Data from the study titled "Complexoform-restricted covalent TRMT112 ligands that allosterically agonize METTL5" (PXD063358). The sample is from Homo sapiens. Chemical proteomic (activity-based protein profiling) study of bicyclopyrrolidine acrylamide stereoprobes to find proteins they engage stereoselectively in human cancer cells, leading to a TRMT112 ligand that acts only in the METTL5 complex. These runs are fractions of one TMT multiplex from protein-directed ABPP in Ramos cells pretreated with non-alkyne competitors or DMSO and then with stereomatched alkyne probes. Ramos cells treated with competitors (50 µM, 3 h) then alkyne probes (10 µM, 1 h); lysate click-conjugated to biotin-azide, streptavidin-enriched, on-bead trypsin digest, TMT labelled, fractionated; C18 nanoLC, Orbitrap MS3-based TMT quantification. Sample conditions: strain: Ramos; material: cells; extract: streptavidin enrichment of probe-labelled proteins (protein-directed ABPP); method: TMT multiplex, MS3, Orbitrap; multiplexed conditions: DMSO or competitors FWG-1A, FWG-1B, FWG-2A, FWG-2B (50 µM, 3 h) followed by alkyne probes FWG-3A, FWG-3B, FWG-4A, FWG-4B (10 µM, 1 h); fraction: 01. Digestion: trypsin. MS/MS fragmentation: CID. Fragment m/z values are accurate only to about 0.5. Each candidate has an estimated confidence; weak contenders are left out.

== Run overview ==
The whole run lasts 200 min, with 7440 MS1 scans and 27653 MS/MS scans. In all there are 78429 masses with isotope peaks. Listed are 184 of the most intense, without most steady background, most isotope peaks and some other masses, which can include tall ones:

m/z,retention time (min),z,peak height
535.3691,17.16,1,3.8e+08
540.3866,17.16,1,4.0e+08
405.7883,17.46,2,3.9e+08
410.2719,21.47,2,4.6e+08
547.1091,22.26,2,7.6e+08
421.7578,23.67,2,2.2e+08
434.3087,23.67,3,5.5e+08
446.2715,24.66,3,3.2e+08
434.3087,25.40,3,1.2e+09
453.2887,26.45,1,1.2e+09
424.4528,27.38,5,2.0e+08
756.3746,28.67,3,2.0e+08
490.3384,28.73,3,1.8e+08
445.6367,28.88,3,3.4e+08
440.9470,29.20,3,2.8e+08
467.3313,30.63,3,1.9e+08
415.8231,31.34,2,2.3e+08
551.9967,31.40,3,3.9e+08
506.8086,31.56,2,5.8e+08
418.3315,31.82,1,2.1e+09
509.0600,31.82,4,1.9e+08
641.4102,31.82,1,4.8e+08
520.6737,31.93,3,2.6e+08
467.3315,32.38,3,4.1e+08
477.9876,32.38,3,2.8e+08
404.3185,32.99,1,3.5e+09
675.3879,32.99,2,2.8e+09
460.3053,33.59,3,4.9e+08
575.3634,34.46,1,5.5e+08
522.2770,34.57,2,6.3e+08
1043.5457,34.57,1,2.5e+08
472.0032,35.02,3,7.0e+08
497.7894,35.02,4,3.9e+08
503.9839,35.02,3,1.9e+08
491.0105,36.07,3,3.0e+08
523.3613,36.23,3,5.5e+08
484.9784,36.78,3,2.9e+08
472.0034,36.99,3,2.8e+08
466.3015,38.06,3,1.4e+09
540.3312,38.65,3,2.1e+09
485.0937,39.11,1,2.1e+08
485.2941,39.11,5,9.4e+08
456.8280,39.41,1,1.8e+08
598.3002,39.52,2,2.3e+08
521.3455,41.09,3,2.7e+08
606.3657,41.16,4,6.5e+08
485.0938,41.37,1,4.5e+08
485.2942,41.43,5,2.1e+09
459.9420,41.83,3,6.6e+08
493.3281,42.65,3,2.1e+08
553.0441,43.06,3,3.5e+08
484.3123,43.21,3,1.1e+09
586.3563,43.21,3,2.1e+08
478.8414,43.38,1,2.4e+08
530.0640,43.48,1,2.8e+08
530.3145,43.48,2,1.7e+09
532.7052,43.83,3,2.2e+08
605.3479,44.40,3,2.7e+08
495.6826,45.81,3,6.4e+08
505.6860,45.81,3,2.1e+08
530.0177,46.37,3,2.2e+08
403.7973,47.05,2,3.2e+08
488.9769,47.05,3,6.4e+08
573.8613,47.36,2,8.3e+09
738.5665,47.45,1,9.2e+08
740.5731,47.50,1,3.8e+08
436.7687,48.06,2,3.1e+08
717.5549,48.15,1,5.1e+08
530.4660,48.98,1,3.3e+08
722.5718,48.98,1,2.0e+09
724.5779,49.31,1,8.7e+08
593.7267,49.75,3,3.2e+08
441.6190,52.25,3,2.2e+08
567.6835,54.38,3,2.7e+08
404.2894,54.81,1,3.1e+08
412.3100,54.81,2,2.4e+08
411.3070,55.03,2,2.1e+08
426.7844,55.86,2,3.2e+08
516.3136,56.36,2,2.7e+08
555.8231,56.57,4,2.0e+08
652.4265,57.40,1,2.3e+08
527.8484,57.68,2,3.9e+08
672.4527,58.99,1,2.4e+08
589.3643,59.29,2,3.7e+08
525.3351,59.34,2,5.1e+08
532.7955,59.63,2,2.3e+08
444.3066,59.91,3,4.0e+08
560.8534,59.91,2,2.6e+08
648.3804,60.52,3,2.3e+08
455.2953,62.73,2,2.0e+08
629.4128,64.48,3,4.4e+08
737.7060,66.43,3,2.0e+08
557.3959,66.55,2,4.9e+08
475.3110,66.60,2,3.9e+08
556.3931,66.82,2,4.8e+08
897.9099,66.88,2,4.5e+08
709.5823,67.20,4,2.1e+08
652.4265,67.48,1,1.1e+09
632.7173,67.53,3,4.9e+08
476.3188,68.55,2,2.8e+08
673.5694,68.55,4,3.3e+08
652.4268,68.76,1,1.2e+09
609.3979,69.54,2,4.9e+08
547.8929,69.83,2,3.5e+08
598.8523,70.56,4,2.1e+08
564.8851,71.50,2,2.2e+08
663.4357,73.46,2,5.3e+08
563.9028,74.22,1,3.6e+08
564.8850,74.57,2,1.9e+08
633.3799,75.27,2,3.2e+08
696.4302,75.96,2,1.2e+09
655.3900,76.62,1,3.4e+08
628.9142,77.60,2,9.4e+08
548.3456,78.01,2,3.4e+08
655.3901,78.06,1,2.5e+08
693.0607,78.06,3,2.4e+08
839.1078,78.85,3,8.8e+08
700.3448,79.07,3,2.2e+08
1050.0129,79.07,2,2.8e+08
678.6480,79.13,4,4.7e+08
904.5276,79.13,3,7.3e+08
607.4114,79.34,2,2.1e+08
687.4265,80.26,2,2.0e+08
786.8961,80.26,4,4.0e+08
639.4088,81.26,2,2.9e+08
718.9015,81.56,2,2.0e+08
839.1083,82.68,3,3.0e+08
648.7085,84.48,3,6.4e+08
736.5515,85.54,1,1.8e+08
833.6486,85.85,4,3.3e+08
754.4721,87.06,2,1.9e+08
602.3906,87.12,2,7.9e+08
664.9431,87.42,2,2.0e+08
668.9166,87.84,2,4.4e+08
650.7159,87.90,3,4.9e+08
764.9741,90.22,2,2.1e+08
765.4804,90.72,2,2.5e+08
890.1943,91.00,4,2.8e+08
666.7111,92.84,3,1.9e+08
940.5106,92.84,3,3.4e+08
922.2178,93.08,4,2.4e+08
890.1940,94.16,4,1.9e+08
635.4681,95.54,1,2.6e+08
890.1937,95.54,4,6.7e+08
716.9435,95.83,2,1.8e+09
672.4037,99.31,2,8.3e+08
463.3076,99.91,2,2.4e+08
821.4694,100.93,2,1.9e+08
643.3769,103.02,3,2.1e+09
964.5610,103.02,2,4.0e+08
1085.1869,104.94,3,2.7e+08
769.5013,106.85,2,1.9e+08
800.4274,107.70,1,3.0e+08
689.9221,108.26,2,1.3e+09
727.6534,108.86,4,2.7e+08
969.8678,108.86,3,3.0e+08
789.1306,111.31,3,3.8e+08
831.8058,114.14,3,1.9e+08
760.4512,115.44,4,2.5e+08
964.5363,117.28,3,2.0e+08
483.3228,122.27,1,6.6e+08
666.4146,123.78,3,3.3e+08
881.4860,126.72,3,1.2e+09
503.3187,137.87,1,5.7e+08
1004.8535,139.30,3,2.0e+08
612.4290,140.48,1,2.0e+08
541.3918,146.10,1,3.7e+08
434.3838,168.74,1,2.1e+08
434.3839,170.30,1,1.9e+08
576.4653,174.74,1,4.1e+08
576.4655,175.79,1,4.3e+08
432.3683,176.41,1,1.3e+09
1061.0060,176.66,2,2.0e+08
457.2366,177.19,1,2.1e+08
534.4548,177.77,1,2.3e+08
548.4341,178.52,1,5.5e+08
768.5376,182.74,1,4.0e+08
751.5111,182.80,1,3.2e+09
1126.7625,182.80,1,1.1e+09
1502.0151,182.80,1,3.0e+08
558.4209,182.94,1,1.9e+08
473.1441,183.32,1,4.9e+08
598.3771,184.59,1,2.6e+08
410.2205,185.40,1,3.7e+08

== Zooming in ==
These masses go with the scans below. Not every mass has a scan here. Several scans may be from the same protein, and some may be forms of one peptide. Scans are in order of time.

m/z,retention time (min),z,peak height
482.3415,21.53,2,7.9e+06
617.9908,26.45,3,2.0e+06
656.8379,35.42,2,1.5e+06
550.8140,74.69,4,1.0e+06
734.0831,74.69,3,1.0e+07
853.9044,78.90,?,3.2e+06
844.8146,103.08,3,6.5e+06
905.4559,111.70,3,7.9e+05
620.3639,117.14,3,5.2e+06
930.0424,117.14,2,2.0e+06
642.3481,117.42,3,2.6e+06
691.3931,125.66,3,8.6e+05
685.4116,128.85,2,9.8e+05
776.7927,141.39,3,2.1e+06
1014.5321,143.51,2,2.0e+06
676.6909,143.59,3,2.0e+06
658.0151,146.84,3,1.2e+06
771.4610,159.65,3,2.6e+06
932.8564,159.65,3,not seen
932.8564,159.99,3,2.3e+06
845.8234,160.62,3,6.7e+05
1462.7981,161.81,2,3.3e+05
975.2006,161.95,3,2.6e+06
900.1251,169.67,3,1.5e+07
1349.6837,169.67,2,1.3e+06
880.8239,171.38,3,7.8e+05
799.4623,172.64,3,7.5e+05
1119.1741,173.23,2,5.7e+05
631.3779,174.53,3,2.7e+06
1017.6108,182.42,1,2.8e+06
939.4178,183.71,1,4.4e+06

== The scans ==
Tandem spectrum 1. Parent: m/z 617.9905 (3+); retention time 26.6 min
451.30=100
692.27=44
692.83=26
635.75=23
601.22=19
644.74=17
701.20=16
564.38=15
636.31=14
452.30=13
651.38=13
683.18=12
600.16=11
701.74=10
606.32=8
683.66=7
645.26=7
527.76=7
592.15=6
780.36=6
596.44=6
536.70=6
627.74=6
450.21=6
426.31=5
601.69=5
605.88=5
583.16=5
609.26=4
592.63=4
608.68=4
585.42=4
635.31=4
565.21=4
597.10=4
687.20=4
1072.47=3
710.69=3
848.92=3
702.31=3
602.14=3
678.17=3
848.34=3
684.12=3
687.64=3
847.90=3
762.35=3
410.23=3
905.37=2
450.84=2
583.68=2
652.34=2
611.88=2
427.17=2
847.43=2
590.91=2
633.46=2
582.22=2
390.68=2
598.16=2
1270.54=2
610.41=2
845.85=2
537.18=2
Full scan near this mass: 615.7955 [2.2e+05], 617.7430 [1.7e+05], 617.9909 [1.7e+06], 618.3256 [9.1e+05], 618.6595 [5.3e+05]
Fragment assignments: 451.30 is y1 +K(+304.21), 564.38 is y2 +I, 651.38 is y3 +S, 780.36 is y4 +E, 450.84 is b7(2+), 1072.47 is b9 +TA, 536.70 is b9(2+), 601.22 is b10(2+) +E, 644.74 is b11(2+) +S, 701.20 is b12(2+) +I, 633.46 is y3-H2O, 635.75 is b11-H2O(2+), 692.27 is b12-H2O(2+), 452.30 is y1 M+1, 565.21 is y2 M+1, 652.34 is y3 M+1
Best match: ELRDEEQTAESIK(+304.21) - 99%
From: DNA replication licensing factor MCM6 (MCM6, Q14566)

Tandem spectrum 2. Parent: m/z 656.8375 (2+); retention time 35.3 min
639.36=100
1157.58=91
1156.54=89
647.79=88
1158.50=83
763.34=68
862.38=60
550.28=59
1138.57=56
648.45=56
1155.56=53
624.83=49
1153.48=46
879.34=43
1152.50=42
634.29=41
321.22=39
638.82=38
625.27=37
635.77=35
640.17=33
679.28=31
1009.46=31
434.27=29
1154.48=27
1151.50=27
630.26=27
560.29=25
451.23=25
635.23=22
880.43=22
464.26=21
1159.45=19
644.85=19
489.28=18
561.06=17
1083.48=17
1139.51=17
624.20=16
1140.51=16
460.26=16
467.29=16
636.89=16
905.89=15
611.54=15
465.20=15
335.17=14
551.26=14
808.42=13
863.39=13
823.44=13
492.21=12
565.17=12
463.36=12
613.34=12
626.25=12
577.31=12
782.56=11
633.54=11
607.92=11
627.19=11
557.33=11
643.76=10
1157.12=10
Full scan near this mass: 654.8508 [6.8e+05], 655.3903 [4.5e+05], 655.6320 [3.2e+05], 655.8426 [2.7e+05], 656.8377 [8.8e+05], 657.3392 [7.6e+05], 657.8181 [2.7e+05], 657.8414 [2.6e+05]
Fragment assignments: 451.23 is y3 +FER, 550.28 is y4 +V, 679.28 is y5 +E, 808.42 is y6 +E, 879.34 is y7 +A, 434.27 is b1 +(+304.21)-E, 634.29 is b3 +AE, 763.34 is b4 +E, 862.38 is b5 +V, 1009.46 is b6 +F, 1138.57 is b7 +E, 647.79 is precursor-H2O(2+), 551.26 is y4 M+1, 635.23 is b3 M+1, 863.39 is b5 M+1, 880.43 is y7 M+1, 1139.51 is b7 M+1
Best match: (+304.21)-EAEEVFER - 99%
From: Telomeric repeat-binding factor 1 (TERF1, P54274)

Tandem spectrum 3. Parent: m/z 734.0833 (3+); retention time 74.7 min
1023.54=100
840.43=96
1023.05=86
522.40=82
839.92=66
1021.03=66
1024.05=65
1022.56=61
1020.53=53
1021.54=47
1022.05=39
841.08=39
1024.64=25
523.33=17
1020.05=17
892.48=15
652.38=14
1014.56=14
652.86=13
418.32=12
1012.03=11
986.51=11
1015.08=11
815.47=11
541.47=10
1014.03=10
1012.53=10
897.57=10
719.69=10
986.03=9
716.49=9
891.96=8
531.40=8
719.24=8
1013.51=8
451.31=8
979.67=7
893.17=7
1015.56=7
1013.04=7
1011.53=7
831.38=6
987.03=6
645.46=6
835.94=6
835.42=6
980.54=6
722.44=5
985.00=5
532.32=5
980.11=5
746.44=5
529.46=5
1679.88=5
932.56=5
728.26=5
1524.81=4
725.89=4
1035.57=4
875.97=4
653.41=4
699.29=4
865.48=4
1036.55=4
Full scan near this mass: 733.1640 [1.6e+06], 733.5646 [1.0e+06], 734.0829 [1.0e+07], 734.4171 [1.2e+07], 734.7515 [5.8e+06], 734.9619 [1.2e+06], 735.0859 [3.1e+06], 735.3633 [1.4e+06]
Fragment assignments: 451.31 is y1 +K(+304.21), 522.40 is y2 +A, 897.57 is y5 +YPD, 835.42 is y11(2+), 891.96 is y12(2+) +L, 418.32 is b1 +(+304.21)-L, 531.40 is b2 +L, 645.46 is b3 +N, 746.44 is b4 +T, 932.56 is b5 +W, 652.38 is b8(2+) +TNR, 840.43 is b11(2+) +YPD, 716.49 is y4-H2O, 1035.57 is y6-H2O, 523.33 is y2 M+1
Best match: (+304.21)-LLNTWTNRYPDAK(+304.21) - 99%
From: DNA-dependent protein kinase catalytic subunit (PRKDC, P78527)

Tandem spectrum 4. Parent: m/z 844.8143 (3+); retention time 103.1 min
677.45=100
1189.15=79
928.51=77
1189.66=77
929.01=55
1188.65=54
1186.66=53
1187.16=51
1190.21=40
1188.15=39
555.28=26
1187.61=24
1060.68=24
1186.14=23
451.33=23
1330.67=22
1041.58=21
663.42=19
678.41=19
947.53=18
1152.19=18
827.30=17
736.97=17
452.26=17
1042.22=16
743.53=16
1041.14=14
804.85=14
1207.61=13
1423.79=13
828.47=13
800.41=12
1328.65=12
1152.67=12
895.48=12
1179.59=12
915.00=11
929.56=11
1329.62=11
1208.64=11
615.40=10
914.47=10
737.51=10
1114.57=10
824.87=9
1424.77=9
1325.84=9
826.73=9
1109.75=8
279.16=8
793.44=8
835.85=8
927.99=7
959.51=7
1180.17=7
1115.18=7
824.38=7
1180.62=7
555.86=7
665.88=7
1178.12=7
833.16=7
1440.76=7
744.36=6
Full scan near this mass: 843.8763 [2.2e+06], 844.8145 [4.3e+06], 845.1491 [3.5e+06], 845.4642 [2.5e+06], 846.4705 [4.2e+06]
Fragment assignments: 451.33 is y1 +K(+304.21), 677.45 is y3 +PE, 1109.75 is y4 +K(+304.21), 555.86 is y4(2+), 1325.84 is y6 +SE, 663.42 is y6(2+), 736.97 is y7(2+) +F, 793.44 is y8(2+) +L, 895.48 is y10(2+) +GF, 959.51 is y11(2+) +Q, 1041.14 is y12(2+) +Y, 615.40 is b2 +(+304.21)-FY, 743.53 is b3 +Q, 800.41 is b4 +G, 947.53 is b5 +F, 1060.68 is b6 +L, 1207.61 is b7 +F, 1423.79 is b9 +SE, 928.51 is b10(2+) +K(+304.21), 1189.66 is b7-H2O, 678.41 is y3 M+1, 744.36 is b3 M+1, 1208.64 is b7 M+1, 1424.77 is b9 M+1
Best match: (+304.21)-FYQGFLFSEK(+304.21)PEK(+304.21) - 99%
From: DNA-dependent protein kinase catalytic subunit (PRKDC, P78527)

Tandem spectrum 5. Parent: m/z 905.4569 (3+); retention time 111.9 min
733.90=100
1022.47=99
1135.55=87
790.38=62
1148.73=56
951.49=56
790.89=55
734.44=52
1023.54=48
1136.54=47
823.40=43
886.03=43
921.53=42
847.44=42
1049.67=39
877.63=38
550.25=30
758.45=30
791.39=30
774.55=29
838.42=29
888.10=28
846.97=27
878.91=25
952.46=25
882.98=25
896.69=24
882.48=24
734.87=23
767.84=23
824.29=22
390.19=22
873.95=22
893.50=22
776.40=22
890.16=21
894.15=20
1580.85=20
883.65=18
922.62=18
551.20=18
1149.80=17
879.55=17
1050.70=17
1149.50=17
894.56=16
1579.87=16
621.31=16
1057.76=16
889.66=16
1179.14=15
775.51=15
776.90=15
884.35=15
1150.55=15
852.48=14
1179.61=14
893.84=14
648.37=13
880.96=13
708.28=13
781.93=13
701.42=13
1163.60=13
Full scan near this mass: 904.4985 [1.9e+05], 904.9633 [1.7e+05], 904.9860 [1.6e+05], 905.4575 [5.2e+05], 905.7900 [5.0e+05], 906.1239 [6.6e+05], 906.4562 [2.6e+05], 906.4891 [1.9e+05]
Fragment assignments: 390.19 is y3 +SQR, 550.25 is y4 +C(+57.02), 621.31 is y5 +A, 708.28 is y6 +S, 823.40 is y7 +D, 951.49 is y8 +Q, 1022.47 is y9 +A, 1135.55 is y10 +L, 774.55 is b4, 921.53 is b5 +F, 1049.67 is b6 +Q, 1148.73 is b7 +V, 733.90 is b10(2+) +M(+15.99)NG, 1579.87 is b11 +I, 790.38 is b11(2+), 847.44 is b12(2+) +L, 882.48 is b13(2+) +A, 701.42 is y13-H2O(2+), 775.51 is b4 M+1, 824.29 is y7 M+1, 922.62 is b5 M+1, 952.46 is y8 M+1, 1023.54 is y9 M+1, 1050.70 is b6 M+1, 1136.54 is y10 M+1
Best match: (+304.21)-VEQLFQVM(+15.99)NGILAQDSAC(+57.02)SQR - 99%
From: DNA-dependent protein kinase catalytic subunit (PRKDC, P78527)

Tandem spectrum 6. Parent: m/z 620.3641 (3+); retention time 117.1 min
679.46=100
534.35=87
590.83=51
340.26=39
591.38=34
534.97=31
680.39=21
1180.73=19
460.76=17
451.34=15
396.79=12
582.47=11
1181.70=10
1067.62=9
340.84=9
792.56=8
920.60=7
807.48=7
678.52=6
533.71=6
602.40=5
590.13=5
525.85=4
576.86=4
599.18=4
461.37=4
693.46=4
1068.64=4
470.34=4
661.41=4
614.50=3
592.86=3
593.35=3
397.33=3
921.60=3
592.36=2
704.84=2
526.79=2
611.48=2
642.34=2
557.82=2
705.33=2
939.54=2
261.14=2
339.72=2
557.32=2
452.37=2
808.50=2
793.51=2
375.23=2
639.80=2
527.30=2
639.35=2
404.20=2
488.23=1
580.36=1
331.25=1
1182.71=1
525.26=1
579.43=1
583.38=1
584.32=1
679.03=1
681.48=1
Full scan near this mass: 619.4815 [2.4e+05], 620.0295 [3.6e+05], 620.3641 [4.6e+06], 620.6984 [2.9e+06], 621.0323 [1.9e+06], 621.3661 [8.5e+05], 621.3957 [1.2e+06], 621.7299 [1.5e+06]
Fragment assignments: 451.34 is y1 +K(+304.21), 582.47 is y2 +M, 679.46 is y3 +P, 340.26 is y3(2+), 792.56 is y4 +L, 396.79 is y4(2+), 939.54 is y5 +M(+15.99), 470.34 is y5(2+), 693.46 is b3 +(+304.21)-QFI, 807.48 is b4 +N, 920.60 is b5 +L, 460.76 is b5(2+), 1067.62 is b6 +M(+15.99), 534.35 is b6(2+), 1180.73 is b7 +L, 590.83 is b7(2+), 661.41 is y3-H2O, 452.37 is y1 M+1, 583.38 is y2 M+1, 680.39 is y3 M+1, 793.51 is y4 M+1, 808.50 is b4 M+1, 921.60 is b5 M+1, 1068.64 is b6 M+1, 1181.70 is b7 M+1
Best match: (+304.21)-QFINLM(+15.99)LPMK(+304.21) - 99%
From: DNA-dependent protein kinase catalytic subunit (PRKDC, P78527)

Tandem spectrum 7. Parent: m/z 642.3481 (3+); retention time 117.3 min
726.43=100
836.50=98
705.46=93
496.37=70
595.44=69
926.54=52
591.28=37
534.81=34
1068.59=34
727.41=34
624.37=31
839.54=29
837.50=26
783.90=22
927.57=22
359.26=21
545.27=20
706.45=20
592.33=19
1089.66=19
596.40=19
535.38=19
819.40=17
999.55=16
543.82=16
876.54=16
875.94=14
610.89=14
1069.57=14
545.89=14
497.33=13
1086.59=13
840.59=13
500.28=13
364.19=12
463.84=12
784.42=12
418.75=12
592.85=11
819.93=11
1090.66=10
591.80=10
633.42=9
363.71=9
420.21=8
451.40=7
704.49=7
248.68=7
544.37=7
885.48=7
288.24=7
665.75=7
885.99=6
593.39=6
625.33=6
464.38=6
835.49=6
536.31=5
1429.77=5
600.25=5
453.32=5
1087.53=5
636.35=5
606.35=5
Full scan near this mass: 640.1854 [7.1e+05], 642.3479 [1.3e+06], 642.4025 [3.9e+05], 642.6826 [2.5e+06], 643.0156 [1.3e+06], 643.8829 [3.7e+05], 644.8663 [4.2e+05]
Fragment assignments: 288.24 is y2 +LR, 359.26 is y3 +A, 496.37 is y4 +H, 248.68 is y4(2+), 595.44 is y5 +V, 726.43 is y6 +M, 363.71 is y6(2+), 839.54 is y7 +I, 420.21 is y7(2+), 926.54 is y8 +S, 463.84 is y8(2+), 1089.66 is y9 +Y, 545.27 is y9(2+), 610.89 is y10(2+) +M, 535.38 is b2 +(+304.21)-ET, 705.46 is b4 +GL, 836.50 is b5 +M, 418.75 is b5(2+), 999.55 is b6 +Y, 500.28 is b6(2+), 1086.59 is b7 +S, 543.82 is b7(2+), 600.25 is b8(2+) +I, 665.75 is b9(2+) +M, 1429.77 is b10 +V, 783.90 is b11(2+) +H, 819.40 is b12(2+) +A, 875.94 is b13(2+) +L, 1068.59 is b7-H2O, 534.81 is b7-H2O(2+), 591.28 is b8-H2O(2+), 636.35 is precursor-H2O(3+), 497.33 is y4 M+1, 596.40 is y5 M+1, 706.45 is b4 M+1, 727.41 is y6 M+1, 837.50 is b5 M+1, 840.59 is y7 M+1, 927.57 is y8 M+1, 1069.57 is b7-H2O M+1, 1087.53 is b7 M+1, 1090.66 is y9 M+1
Best match: (+304.21)-ETGLMYSIMVHALR - 99%
From: DNA-dependent protein kinase catalytic subunit (PRKDC, P78527)

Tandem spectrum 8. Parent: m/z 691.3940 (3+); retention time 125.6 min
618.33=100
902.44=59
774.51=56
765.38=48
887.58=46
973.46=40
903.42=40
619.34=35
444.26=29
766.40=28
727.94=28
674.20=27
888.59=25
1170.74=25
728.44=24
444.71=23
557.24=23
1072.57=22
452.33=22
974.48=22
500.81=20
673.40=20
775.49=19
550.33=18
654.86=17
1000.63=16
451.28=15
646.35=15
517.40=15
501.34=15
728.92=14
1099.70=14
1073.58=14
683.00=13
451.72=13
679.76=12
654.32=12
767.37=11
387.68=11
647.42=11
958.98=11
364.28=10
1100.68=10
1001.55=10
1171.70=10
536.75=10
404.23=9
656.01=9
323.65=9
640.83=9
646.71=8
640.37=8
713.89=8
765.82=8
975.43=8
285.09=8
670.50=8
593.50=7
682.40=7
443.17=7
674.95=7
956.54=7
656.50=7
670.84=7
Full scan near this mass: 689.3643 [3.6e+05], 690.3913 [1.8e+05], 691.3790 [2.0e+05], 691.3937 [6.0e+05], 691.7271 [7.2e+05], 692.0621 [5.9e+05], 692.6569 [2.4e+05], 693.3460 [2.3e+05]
Fragment assignments: 618.33 is y5, 765.38 is y6 +F, 902.44 is y7 +H, 451.72 is y7(2+), 973.46 is y8 +A, 1072.57 is y9 +V, 536.75 is y9(2+), 593.50 is y10(2+) +I, 713.89 is y12(2+) +QL, 557.24 is y14(3+) +LE, 404.23 is b1 +(+304.21)-V, 517.40 is b2 +L, 646.35 is b3 +E, 774.51 is b4 +Q, 887.58 is b5 +L, 1000.63 is b6 +I, 1099.70 is b7 +V, 550.33 is b7(2+), 1170.74 is b8 +A, 727.94 is b10(2+) +HF, 956.54 is y8-NH3, 619.34 is y5 M+1, 775.49 is b4 M+1, 888.59 is b5 M+1, 903.42 is y7 M+1, 974.48 is y8 M+1, 1001.55 is b6 M+1, 1073.58 is y9 M+1, 1100.68 is b7 M+1, 1171.70 is b8 M+1
Best match: (+304.21)-VLEQLIVAHFPMQSR - 99%
From: DNA-dependent protein kinase catalytic subunit (PRKDC, P78527)

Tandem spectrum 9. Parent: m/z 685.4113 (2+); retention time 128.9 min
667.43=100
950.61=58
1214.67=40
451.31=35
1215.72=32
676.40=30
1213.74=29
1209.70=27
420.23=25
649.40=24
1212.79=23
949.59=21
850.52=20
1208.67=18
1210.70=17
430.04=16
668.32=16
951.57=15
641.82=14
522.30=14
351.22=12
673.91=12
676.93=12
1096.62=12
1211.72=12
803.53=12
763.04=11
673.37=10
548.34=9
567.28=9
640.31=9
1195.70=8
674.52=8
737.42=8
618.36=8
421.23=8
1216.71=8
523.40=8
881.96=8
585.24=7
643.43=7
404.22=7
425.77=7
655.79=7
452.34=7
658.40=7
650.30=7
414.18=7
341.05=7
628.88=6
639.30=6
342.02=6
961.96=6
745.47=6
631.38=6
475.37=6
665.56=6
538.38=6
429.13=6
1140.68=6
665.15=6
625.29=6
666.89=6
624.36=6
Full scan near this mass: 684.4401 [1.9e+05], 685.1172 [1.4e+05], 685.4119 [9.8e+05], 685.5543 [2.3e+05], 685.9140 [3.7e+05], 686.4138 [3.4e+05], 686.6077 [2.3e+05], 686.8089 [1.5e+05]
Fragment assignments: 421.23 is y3 +FVR, 803.53 is y7, 950.61 is y8 +F, 420.23 is b1 +(+304.21)-D, 567.28 is b2 +F, 624.36 is b3 +G, 737.42 is b4 +L, 850.52 is b5 +L, 949.59 is b6 +V, 1096.62 is b7 +F, 1195.70 is b8 +V, 404.22 is y3-NH3, 676.40 is precursor-H2O(2+), 951.57 is y8 M+1
Best match: (+304.21)-DFGLLVFVR - 99%
From: DNA-dependent protein kinase catalytic subunit (PRKDC, P78527)

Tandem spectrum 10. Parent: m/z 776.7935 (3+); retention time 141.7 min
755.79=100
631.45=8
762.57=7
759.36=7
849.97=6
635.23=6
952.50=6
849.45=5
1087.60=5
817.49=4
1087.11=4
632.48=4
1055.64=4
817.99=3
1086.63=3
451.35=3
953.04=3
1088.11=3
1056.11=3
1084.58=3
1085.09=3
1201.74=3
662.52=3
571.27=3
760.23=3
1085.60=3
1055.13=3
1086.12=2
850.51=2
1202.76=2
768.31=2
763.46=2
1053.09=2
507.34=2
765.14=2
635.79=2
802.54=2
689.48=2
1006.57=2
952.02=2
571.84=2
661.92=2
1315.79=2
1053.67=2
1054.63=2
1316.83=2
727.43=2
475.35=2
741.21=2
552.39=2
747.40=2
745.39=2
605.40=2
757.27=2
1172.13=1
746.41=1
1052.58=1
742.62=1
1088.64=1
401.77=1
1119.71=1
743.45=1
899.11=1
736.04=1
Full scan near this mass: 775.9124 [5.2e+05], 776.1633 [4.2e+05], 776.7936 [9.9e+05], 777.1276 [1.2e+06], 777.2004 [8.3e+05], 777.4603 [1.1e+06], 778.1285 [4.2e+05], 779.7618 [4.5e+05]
Fragment assignments: 631.45 is y5, 1006.57 is y8 +FLD, 1119.71 is y9 +I, 1315.79 is y11 +PV, 507.34 is b3(2+) +(+304.21)-EM(+15.99)K(+304.21), 661.92 is b6(2+) +PVI, 849.45 is b9(2+) +FLD, 632.48 is y5 M+1, 1316.83 is y11 M+1
Best match: (+304.21)-EM(+15.99)K(+304.21)PVIFLDVFLPR - 90%
From: DNA-dependent protein kinase catalytic subunit (PRKDC, P78527)

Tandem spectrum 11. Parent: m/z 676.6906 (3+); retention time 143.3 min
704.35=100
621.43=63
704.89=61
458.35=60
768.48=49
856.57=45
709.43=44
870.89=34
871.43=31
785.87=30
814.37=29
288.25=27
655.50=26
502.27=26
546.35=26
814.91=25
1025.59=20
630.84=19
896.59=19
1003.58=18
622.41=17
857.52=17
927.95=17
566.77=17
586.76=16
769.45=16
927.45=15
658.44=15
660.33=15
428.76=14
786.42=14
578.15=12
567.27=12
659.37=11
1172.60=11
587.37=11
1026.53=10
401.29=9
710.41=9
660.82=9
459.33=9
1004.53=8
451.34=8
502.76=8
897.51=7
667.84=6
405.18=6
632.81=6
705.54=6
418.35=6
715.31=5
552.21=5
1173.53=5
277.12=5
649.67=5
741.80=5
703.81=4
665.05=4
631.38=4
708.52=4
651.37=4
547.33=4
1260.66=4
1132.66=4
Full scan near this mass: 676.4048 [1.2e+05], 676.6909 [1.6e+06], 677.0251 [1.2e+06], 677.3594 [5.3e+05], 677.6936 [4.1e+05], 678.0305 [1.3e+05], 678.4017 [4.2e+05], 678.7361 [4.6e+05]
Fragment assignments: 288.25 is y2 +IR, 401.29 is y3 +I, 458.35 is y4 +G, 621.43 is y5 +Y, 768.48 is y6 +F, 896.59 is y7 +Q, 1025.59 is y8 +E, 1172.60 is y9 +M(+15.99), 586.76 is y9(2+), 660.33 is y10(2+) +F, 741.80 is y11(2+) +Y, 418.35 is b1 +(+304.21)-L, 546.35 is b2 +Q, 709.43 is b3 +Y, 856.57 is b4 +F, 428.76 is b4(2+), 1003.58 is b5 +M(+15.99), 502.27 is b5(2+), 1132.66 is b6 +E, 566.77 is b6(2+), 1260.66 is b7 +Q, 630.84 is b7(2+), 704.35 is b8(2+) +F, 785.87 is b9(2+) +Y, 814.37 is b10(2+) +G, 870.89 is b11(2+) +I, 927.95 is b12(2+) +I, 651.37 is y10-H2O(2+), 459.33 is y4 M+1, 547.33 is b2 M+1, 622.41 is y5 M+1, 710.41 is b3 M+1, 769.45 is y6 M+1, 857.52 is b4 M+1, 897.51 is y7 M+1, 1004.53 is b5 M+1, 1026.53 is y8 M+1, 1173.53 is y9 M+1
Best match: (+304.21)-LQYFM(+15.99)EQFYGIIR - 99%
From: DNA-dependent protein kinase catalytic subunit (PRKDC, P78527)

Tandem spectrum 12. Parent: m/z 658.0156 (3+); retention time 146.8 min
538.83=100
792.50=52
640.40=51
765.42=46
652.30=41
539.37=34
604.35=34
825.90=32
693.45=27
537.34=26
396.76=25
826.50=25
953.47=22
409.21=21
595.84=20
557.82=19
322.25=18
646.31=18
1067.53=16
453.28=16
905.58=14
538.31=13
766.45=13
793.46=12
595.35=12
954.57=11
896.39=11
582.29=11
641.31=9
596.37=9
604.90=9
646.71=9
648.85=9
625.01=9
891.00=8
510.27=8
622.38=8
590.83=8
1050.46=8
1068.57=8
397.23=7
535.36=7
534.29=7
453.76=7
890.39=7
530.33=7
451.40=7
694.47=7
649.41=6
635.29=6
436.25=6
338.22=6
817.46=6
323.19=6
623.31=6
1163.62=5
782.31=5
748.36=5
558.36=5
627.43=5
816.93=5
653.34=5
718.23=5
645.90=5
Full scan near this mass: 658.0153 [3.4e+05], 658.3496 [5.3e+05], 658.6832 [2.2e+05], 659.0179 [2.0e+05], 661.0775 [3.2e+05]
Fragment assignments: 322.25 is y2 +FR, 409.21 is y3 +S, 537.34 is y4 +Q, 652.30 is y5 +D, 765.42 is y6 +L, 896.39 is y7 +M, 953.47 is y8 +G, 1067.53 is y9 +N, 534.29 is y9(2+), 590.83 is y10(2+) +L, 640.40 is y11(2+) +V, 436.25 is b1 +(+304.21)-M, 535.36 is b2 +V, 622.38 is b3 +S, 693.45 is b4 +A, 792.50 is b5 +V, 396.76 is b5(2+), 905.58 is b6 +L, 453.28 is b6(2+), 510.27 is b7(2+) +N, 538.83 is b8(2+) +G, 825.90 is b13(2+), 635.29 is y5-NH3, 748.36 is y6-NH3, 1050.46 is y9-NH3, 1163.62 is y10-NH3, 595.35 is b9-H2O(2+), 816.93 is b13-H2O(2+), 604.35 is b9(2+) or b3-H2O, 653.34 is y5 M+1, 694.47 is b4 M+1, 766.45 is y6 M+1, 793.46 is b5 M+1, 954.57 is y8 M+1, 1068.57 is y9 M+1
Best match: (+304.21)-MVSAVLNGMLDQSFR - 99%
From: DNA-dependent protein kinase catalytic subunit (PRKDC, P78527)

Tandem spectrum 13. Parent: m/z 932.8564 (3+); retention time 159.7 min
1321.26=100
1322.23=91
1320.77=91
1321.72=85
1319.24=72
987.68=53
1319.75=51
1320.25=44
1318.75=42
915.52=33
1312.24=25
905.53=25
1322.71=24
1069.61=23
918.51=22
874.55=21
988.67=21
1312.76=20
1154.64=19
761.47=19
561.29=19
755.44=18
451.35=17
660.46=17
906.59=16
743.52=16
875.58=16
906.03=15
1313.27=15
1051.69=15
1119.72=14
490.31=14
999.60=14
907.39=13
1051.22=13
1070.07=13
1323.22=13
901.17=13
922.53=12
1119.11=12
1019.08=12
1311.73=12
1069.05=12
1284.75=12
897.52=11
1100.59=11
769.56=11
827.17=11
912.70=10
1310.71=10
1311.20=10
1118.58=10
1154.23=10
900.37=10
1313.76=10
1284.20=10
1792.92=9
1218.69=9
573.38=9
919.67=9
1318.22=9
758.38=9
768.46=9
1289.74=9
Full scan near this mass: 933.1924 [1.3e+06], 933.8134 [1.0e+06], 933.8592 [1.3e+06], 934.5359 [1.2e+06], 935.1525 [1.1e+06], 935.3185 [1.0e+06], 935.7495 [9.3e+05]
Fragment assignments: 573.38 is y4, 905.53 is y16(2+), 1069.05 is y19(2+) +TLL, 1119.11 is y20(2+) +V, 1154.23 is y21(2+) +A, 490.31 is b2 +(+304.21)-GQ, 561.29 is b3 +A, 660.46 is b4 +V, 761.47 is b5 +T, 874.55 is b6 +L, 987.68 is b7 +L, 1311.73 is b22(2+), 1100.59 is y10-NH3, 1792.92 is y16-NH3, 743.52 is b5-H2O, 988.67 is b7 M+1
Best match: (+304.21)-GQAVTLLPFFTSLTGGSLEELRR - 90%
From: DNA-dependent protein kinase catalytic subunit (PRKDC, P78527)

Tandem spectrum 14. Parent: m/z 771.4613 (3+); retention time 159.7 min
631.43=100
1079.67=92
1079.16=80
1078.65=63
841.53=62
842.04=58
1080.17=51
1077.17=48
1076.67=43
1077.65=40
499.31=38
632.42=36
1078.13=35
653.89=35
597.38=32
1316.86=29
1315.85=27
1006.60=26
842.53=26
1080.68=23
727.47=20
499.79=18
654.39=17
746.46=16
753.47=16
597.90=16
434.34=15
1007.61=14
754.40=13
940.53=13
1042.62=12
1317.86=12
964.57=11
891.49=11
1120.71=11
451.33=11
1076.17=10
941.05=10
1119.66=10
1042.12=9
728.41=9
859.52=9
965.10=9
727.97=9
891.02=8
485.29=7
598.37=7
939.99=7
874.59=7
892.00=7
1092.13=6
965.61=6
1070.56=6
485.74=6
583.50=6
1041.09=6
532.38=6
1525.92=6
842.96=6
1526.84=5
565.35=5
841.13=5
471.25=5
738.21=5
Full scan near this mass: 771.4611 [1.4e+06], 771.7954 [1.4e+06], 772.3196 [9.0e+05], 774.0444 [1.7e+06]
Relative to scan 10, the neutral mass is about 16.00 Da lighter. Recurring here: scan 10's y5, y8, y9 and y11. Shifted by that mass, divided by the ion's charge: that scan's b3(2+) to 499.31, b6(2+) to 653.89, b9(2+) to 841.53.
Fragment assignments: 532.38 is y4, 631.43 is y5 +V, 746.46 is y6 +D, 859.52 is y7 +L, 1006.60 is y8 +F, 1119.66 is y9 +I, 1315.85 is y11 +PV, 874.59 is y12(2+) +K(+304.21), 583.50 is y12(3+), 940.53 is y13(2+) +M, 434.34 is b1 +(+304.21)-E, 565.35 is b2 +M, 499.31 is b3(2+) +K(+304.21), 597.38 is b5(2+) +PV, 653.89 is b6(2+) +I, 727.47 is b7(2+) +F, 841.53 is b9(2+) +LD, 891.49 is b10(2+) +V, 964.57 is b11(2+) +F, 1076.67 is b4-H2O, 632.42 is y5 M+1, 1007.61 is y8 M+1
Best match: (+304.21)-EMK(+304.21)PVIFLDVFLPR - 99%
From: DNA-dependent protein kinase catalytic subunit (PRKDC, P78527)

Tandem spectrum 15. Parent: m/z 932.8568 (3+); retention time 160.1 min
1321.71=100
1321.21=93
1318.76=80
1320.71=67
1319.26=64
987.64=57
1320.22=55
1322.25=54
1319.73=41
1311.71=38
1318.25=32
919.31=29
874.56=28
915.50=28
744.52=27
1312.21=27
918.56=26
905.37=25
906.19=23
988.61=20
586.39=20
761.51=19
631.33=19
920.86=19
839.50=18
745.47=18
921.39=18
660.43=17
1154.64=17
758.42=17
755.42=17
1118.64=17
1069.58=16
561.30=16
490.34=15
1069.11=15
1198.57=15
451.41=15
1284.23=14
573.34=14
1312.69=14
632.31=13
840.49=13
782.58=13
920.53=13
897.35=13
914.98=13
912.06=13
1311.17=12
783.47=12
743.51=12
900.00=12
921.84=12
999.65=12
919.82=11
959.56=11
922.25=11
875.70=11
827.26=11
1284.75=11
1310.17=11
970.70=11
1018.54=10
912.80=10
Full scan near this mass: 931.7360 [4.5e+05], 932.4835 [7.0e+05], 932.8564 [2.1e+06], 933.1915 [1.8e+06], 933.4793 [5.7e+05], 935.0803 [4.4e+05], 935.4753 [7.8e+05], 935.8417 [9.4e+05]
The same precursor as scan 13 and at about the same time. Shared peaks include scan 13's b4, b5, b6, b7, b22(2+), y4, y16(2+) and y20(2+).
Fragment assignments: 573.34 is y4, 959.56 is y8, 905.37 is y16(2+), 1018.54 is y18(2+) +LL, 1069.58 is y19(2+) +T, 1118.64 is y20(2+) +V, 490.34 is b2 +(+304.21)-GQ, 561.30 is b3 +A, 660.43 is b4 +V, 761.51 is b5 +T, 874.56 is b6 +L, 987.64 is b7 +L, 919.82 is b15(2+), 1311.71 is b22(2+), 743.51 is b5-H2O, 744.52 is b5-NH3, 970.70 is b7-NH3, 875.70 is b6 M+1, 988.61 is b7 M+1
Best match: (+304.21)-GQAVTLLPFFTSLTGGSLEELRR - 99%
From: DNA-dependent protein kinase catalytic subunit (PRKDC, P78527)

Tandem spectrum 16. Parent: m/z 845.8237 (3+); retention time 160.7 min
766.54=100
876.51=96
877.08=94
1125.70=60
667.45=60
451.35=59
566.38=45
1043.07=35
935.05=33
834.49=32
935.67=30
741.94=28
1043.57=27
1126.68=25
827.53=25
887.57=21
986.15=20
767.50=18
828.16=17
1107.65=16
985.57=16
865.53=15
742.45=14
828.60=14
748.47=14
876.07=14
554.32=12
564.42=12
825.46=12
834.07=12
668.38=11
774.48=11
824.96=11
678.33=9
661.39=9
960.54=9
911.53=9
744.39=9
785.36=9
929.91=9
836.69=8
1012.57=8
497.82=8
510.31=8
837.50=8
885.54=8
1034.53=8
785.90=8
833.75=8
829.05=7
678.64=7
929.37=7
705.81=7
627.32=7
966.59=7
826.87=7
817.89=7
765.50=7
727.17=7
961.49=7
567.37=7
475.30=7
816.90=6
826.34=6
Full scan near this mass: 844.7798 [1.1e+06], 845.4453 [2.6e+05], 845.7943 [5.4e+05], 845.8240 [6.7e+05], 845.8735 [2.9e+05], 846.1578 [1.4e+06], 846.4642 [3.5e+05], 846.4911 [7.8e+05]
Fragment assignments: 451.35 is y1 +K(+304.21), 566.38 is y2 +D, 667.45 is y3 +T, 766.54 is y4 +V, 865.53 is y5 +V, 966.59 is y6 +T, 705.81 is y10(2+), 911.53 is b6, 1012.57 is b7 +T, 1125.70 is b8 +L, 741.94 is b11(2+) +PFL, 885.54 is b14(2+) +STV, 935.05 is b15(2+) +V, 985.57 is b16(2+) +T, 1043.07 is b17(2+) +D, 748.47 is y4-H2O, 1107.65 is b8-H2O, 876.51 is b14-H2O(2+), 567.37 is y2 M+1, 668.38 is y3 M+1, 767.50 is y4 M+1, 1126.68 is b8 M+1
Best match: (+304.21)-TYASLATLPFLSTVVTDK(+304.21) - 99%
From: Complex I assembly factor TMEM126B, mitochondrial (TMEM126B, Q8IUX1)

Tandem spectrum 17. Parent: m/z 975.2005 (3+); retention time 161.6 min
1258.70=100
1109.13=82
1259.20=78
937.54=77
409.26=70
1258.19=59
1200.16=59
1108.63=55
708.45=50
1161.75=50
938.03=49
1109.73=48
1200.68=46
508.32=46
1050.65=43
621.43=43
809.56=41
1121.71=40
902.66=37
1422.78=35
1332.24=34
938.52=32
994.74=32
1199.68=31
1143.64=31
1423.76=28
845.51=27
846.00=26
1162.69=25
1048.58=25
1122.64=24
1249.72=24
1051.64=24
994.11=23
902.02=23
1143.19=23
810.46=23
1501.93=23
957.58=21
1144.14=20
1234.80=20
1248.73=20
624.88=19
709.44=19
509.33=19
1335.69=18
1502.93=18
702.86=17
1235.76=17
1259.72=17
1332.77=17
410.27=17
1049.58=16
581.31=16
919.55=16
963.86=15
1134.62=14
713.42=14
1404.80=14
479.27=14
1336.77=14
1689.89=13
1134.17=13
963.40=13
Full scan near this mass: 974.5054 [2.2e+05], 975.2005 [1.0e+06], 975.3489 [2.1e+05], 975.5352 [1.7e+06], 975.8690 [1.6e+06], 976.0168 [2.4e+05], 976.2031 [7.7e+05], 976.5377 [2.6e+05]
Fragment assignments: 409.26 is y3 +FSR, 508.32 is y4 +V, 621.43 is y5 +L, 708.45 is y6 +S, 809.56 is y7 +T, 937.54 is y8 +Q, 1050.65 is y9 +L, 1121.71 is y10 +A, 1234.80 is y11 +L, 702.86 is y13(2+) +AV, 1501.93 is y14 +P, 1048.58 is b7, 1161.75 is b8 +L, 1248.73 is b9 +S, 624.88 is b9(2+), 1335.69 is b10 +S, 1422.78 is b11 +S, 1689.89 is b14 +PAV, 845.51 is b14(2+), 902.02 is b15(2+) +L, 994.11 is b17(2+) +AL, 1108.63 is b19(2+) +QT, 1258.19 is b22(2+) +SLV, 919.55 is y8-H2O, 1143.19 is b20-H2O(2+), 1199.68 is b21-H2O(2+), 1404.80 is y13 or b11-H2O, 410.27 is y3 M+1, 509.33 is y4 M+1, 709.44 is y6 M+1, 810.46 is y7 M+1, 1049.58 is b7 M+1, 1051.64 is y9 M+1, 1122.64 is y10 M+1, 1162.69 is b8 M+1, 1235.76 is y11 M+1, 1336.77 is b10 M+1, 1423.76 is b11 M+1, 1502.93 is y14 M+1
Best match: (+304.21)-GLGQEC(+57.02)VLSSSPAVLALQTSLVFSR - 99%
From: DNA-dependent protein kinase catalytic subunit (PRKDC, P78527)

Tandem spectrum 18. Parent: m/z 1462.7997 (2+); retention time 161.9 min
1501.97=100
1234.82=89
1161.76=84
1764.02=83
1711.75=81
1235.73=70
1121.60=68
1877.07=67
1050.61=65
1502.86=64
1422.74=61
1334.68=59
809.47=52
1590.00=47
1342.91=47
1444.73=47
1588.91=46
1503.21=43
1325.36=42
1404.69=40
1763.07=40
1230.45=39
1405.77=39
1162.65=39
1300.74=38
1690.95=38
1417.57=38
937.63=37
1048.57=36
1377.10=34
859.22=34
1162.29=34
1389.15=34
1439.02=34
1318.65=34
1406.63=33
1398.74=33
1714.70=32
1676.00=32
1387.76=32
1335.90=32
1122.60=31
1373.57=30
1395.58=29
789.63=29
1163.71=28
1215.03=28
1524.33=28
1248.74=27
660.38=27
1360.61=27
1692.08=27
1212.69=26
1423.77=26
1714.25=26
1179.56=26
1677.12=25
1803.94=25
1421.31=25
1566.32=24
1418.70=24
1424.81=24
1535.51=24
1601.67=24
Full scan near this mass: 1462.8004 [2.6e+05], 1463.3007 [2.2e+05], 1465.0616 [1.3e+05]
Fragment assignments: 809.47 is y7, 937.63 is y8 +Q, 1050.61 is y9 +L, 1121.60 is y10 +A, 1234.82 is y11 +L, 1404.69 is y13 +AV, 1501.97 is y14 +P, 1588.91 is y15 +S, 1676.00 is y16 +S, 1763.07 is y17 +S, 660.38 is b4, 789.63 is b5 +E, 1048.57 is b7 +C(+57.02)V, 1161.76 is b8 +L, 1248.74 is b9 +S, 1422.74 is b11 +SS, 1318.65 is b10-NH3, 1122.60 is y10 M+1, 1235.73 is y11 M+1, 1405.77 is y13 M+1, 1423.77 is b11 M+1, 1502.86 is y14 M+1, 1590.00 is y15 M+1, 1677.12 is y16 M+1
Best match: (+304.21)-GLGQEC(+57.02)VLSSSPAVLALQTSLVFSR isolated at M+1 - 99%
From: DNA-dependent protein kinase catalytic subunit (PRKDC, P78527)

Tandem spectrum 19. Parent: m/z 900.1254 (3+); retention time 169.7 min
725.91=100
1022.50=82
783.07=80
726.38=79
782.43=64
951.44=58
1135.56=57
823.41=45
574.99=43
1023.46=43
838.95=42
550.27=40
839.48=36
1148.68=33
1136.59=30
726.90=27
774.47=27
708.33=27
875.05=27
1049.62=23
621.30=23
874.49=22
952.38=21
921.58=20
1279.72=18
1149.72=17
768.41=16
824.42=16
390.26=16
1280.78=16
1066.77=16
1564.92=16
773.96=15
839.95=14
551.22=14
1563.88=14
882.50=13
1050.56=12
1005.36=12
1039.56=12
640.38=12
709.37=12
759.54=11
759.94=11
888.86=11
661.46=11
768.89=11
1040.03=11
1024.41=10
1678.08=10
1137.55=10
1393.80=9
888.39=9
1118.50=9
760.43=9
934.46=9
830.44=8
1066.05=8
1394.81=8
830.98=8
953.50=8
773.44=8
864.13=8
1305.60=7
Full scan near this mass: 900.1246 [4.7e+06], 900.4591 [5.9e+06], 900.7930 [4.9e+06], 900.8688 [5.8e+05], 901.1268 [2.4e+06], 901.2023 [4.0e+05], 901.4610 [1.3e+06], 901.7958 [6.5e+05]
Against scan 5, the neutral mass is about 15.99 Da lighter. Recurring here: scan 5's y3, y4, y5, y6, y7, y8, y9 and y10. Shifted by that mass, divided by the ion's charge: that scan's b10(2+) to 725.91, b11 to 1563.88, b11(2+) to 782.43, b12(2+) to 838.95, b13(2+) to 874.49.
Fragment assignments: 390.26 is y3 +SQR, 550.27 is y4 +C(+57.02), 621.30 is y5 +A, 708.33 is y6 +S, 823.41 is y7 +D, 951.44 is y8 +Q, 1022.50 is y9 +A, 1135.56 is y10 +L, 1305.60 is y12 +GI, 661.46 is b3 +(+304.21)-VEQ, 774.47 is b4 +L, 921.58 is b5 +F, 1049.62 is b6 +Q, 1148.68 is b7 +V, 574.99 is b7(2+), 1279.72 is b8 +M, 640.38 is b8(2+), 1393.80 is b9 +N, 725.91 is b10(2+) +G, 1563.88 is b11 +I, 782.43 is b11(2+), 838.95 is b12(2+) +L, 874.49 is b13(2+) +A, 1039.56 is b16(2+) +QDS, 934.46 is y8-NH3, 1005.36 is y9-NH3, 1118.50 is y10-NH3, 773.44 is b11-H2O(2+), 1066.05 is b17-H2O(2+), 551.22 is y4 M+1, 709.37 is y6 M+1, 824.42 is y7 M+1, 952.38 is y8 M+1, 1023.46 is y9 M+1, 1050.56 is b6 M+1, 1136.59 is y10 M+1, 1149.72 is b7 M+1, 1280.78 is b8 M+1, 1394.81 is b9 M+1, 1564.92 is b11 M+1
Best match: (+304.21)-VEQLFQVMNGILAQDSAC(+57.02)SQR - 99%
From: DNA-dependent protein kinase catalytic subunit (PRKDC, P78527)

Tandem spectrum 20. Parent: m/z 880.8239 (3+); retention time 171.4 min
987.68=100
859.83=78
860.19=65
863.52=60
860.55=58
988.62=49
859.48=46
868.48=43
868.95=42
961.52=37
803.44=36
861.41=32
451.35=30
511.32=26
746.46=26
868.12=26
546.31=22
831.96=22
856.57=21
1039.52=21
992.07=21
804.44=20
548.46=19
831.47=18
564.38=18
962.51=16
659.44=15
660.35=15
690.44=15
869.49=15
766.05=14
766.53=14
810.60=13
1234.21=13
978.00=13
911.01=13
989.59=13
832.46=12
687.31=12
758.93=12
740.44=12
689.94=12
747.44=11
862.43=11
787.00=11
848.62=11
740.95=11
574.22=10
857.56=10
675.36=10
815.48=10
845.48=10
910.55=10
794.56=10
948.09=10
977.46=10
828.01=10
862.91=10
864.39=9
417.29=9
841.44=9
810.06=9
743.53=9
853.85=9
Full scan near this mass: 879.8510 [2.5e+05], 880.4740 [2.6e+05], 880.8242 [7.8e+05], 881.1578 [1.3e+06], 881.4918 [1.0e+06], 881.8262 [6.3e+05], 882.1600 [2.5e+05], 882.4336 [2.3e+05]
Relative to scan 15, the neutral mass is about 156.10 Da lighter. The peaks in common include that scan's b7. Moved by the same mass: that scan's y4 to 417.29 (y3 here), y8 to 803.44 (y7 here).
Fragment assignments: 417.29 is y3 +ELR, 546.31 is y4 +E, 659.44 is y5 +L, 746.46 is y6 +S, 803.44 is y7 +G, 860.55 is y8 +G, 961.52 is y9 +T, 987.68 is b7, 740.44 is b11(2+), 948.09 is b16(2+), 856.57 is b6-H2O, 831.47 is b13-H2O(2+), 910.55 is b15-H2O(2+), 747.44 is y6 M+1, 804.44 is y7 M+1, 861.41 is y8 M+1, 962.51 is y9 M+1, 988.62 is b7 M+1
Best match: (+304.21)-GQAVTLLPFFTSLTGGSLEELR - 90%
From: DNA-dependent protein kinase catalytic subunit (PRKDC, P78527)

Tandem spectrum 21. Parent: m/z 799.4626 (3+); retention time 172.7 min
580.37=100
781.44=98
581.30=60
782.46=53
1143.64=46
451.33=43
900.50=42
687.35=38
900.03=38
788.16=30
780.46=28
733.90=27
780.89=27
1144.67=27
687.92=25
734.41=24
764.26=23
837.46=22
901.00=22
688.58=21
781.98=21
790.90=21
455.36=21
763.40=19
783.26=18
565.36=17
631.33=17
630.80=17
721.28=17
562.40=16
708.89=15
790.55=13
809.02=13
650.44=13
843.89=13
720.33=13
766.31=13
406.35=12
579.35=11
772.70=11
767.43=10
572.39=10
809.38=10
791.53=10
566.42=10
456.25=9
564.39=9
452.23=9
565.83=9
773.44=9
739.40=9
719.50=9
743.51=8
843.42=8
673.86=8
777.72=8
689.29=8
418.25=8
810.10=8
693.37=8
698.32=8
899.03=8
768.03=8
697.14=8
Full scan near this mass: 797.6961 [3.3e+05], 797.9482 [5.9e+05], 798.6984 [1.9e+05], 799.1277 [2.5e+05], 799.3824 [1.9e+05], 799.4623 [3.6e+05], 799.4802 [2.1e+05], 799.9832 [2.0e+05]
Fragment assignments: 451.33 is y1 +K(+304.21), 580.37 is y2 +E, 693.37 is y3 +I, 780.46 is y4 +S, 837.46 is y5 +G, 418.25 is b1 +(+304.21)-I, 565.36 is b8(2+), 631.33 is b9(2+) +M, 687.35 is b10(2+) +I, 809.02 is b12(2+) +WG, 562.40 is y2-H2O, 900.03 is b14-H2O(2+), 452.23 is y1 M+1
Best match: (+304.21)-ITPLESALMIWGSIEK(+304.21) - 90%
From: Telomeric repeat-binding factor 1 (TERF1, P54274)

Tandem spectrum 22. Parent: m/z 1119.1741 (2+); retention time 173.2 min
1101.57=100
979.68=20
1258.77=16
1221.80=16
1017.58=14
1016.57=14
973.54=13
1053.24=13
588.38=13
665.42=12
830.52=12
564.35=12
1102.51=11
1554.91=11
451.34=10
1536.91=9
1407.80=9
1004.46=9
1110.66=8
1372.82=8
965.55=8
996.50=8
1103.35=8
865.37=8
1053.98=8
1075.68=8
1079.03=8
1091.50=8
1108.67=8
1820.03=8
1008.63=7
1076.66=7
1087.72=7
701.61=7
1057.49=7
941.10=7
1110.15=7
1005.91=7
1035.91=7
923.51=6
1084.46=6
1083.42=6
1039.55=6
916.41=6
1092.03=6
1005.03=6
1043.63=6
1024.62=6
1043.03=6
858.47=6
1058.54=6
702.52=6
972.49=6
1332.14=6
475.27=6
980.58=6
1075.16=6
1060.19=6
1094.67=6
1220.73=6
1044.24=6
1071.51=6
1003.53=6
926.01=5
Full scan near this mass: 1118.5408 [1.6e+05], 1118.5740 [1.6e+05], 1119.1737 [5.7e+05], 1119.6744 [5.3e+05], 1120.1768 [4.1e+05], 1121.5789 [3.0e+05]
Fragment assignments: 451.34 is y1 +K(+304.21), 564.35 is y2 +L, 665.42 is y3 +T, 865.37 is y5 +TV, 979.68 is y6 +N, 1108.67 is y7 +E, 1221.80 is y8 +L, 1407.80 is y9 +W, 1536.91 is y10 +E, 1820.03 is y13 +GLI, 475.27 is b2 +(+304.21)-LG, 588.38 is b3 +L, 701.61 is b4 +I, 830.52 is b5 +E, 1016.57 is b6 +W, 1258.77 is b8 +LE, 1372.82 is b9 +N, 1554.91 is b11-H2O, 1110.15 is precursor-H2O(2+), 980.58 is y6 M+1
Best match: (+304.21)-LGLIEWLENTVTLK(+304.21) - 99%
From: DNA-dependent protein kinase catalytic subunit (PRKDC, P78527)

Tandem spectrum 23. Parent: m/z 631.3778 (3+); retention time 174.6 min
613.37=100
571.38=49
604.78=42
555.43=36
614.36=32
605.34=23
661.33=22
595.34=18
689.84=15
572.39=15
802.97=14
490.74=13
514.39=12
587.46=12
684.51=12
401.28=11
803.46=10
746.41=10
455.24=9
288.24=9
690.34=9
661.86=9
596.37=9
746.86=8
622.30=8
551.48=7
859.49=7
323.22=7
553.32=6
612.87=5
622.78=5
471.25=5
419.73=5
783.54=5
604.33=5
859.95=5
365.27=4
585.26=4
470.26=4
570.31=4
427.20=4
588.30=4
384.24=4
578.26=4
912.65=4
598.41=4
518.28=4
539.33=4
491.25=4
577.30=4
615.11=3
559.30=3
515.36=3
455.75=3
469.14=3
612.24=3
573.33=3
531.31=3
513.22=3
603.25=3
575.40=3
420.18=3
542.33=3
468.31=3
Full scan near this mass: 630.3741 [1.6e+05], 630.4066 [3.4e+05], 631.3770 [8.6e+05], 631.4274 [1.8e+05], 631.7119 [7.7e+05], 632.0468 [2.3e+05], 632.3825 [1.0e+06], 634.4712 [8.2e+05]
Fragment assignments: 288.24 is y2 +LR, 401.28 is y3 +I, 514.39 is y4 +L, 571.38 is y5 +G, 684.51 is y6 +L, 783.54 is y7 +V, 912.65 is y8 +E, 455.24 is b6(2+), 490.74 is b7(2+) +A, 555.43 is b8(2+) +E, 604.78 is b9(2+) +V, 661.33 is b10(2+) +L, 689.84 is b11(2+) +G, 746.41 is b12(2+) +L, 802.97 is b13(2+) +I, 859.49 is b14(2+) +L, 572.39 is y5 M+1
Best match: (+304.21)-EVYAAAAEVLGLILR - 90%
From: DNA-dependent protein kinase catalytic subunit (PRKDC, P78527)

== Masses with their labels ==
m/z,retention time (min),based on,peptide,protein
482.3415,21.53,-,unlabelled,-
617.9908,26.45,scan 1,ELRDEEQTAESIK(+304.21),MCM6
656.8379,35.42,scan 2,(+304.21)-EAEEVFER,TERF1
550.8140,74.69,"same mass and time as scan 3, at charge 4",(+304.21)-LLNTWTNRYPDAK(+304.21),PRKDC
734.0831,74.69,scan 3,(+304.21)-LLNTWTNRYPDAK(+304.21),PRKDC
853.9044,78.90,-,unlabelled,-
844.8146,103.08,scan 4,(+304.21)-FYQGFLFSEK(+304.21)PEK(+304.21),PRKDC
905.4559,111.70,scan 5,(+304.21)-VEQLFQVM(+15.99)NGILAQDSAC(+57.02)SQR,PRKDC
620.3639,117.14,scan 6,(+304.21)-QFINLM(+15.99)LPMK(+304.21),PRKDC
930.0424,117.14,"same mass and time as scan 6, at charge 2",(+304.21)-QFINLM(+15.99)LPMK(+304.21),PRKDC
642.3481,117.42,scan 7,(+304.21)-ETGLMYSIMVHALR,PRKDC
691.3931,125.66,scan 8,(+304.21)-VLEQLIVAHFPMQSR,PRKDC
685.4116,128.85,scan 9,(+304.21)-DFGLLVFVR,PRKDC
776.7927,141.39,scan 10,(+304.21)-EM(+15.99)K(+304.21)PVIFLDVFLPR,PRKDC
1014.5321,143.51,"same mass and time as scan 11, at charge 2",(+304.21)-LQYFM(+15.99)EQFYGIIR,PRKDC
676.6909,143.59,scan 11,(+304.21)-LQYFM(+15.99)EQFYGIIR,PRKDC
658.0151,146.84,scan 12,(+304.21)-MVSAVLNGMLDQSFR,PRKDC
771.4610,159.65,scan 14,(+304.21)-EMK(+304.21)PVIFLDVFLPR,PRKDC
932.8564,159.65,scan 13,(+304.21)-GQAVTLLPFFTSLTGGSLEELRR,PRKDC
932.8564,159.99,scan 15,(+304.21)-GQAVTLLPFFTSLTGGSLEELRR,PRKDC
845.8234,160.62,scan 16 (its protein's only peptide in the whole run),(+304.21)-TYASLATLPFLSTVVTDK(+304.21),TMEM126B (rests on one peptide)
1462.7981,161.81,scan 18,(+304.21)-GLGQEC(+57.02)VLSSSPAVLALQTSLVFSR isolated at M+1,PRKDC
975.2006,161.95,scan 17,(+304.21)-GLGQEC(+57.02)VLSSSPAVLALQTSLVFSR,PRKDC
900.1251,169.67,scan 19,(+304.21)-VEQLFQVMNGILAQDSAC(+57.02)SQR,PRKDC
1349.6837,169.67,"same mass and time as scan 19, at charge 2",(+304.21)-VEQLFQVMNGILAQDSAC(+57.02)SQR,PRKDC
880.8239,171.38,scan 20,(+304.21)-GQAVTLLPFFTSLTGGSLEELR,PRKDC
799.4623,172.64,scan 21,(+304.21)-ITPLESALMIWGSIEK(+304.21),TERF1
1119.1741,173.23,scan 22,(+304.21)-LGLIEWLENTVTLK(+304.21),PRKDC
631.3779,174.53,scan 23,(+304.21)-EVYAAAAEVLGLILR,PRKDC
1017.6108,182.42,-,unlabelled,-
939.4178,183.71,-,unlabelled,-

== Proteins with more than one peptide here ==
- Scans 2 and 21: 2 peptides of Telomeric repeat-binding factor 1 (TERF1, P54274). These scans cover residues 148-163 and 192-199 of its 439 residues.
- Scans 3, 4, 5, 6, 7, 8, 9, 10, 11, 12, 13, 14, 15, 17, 18, 19, 20, 22 and 23: 15 peptides of DNA-dependent protein kinase catalytic subunit (PRKDC, P78527). These scans cover residues 37-70, 338-350, 900-913, 1592-1606, 1690-1727, 1961-1973, 2314-2328, 3160-3172, 3764-3784, 3800-3813 and 3966-3989 of its 4128 residues.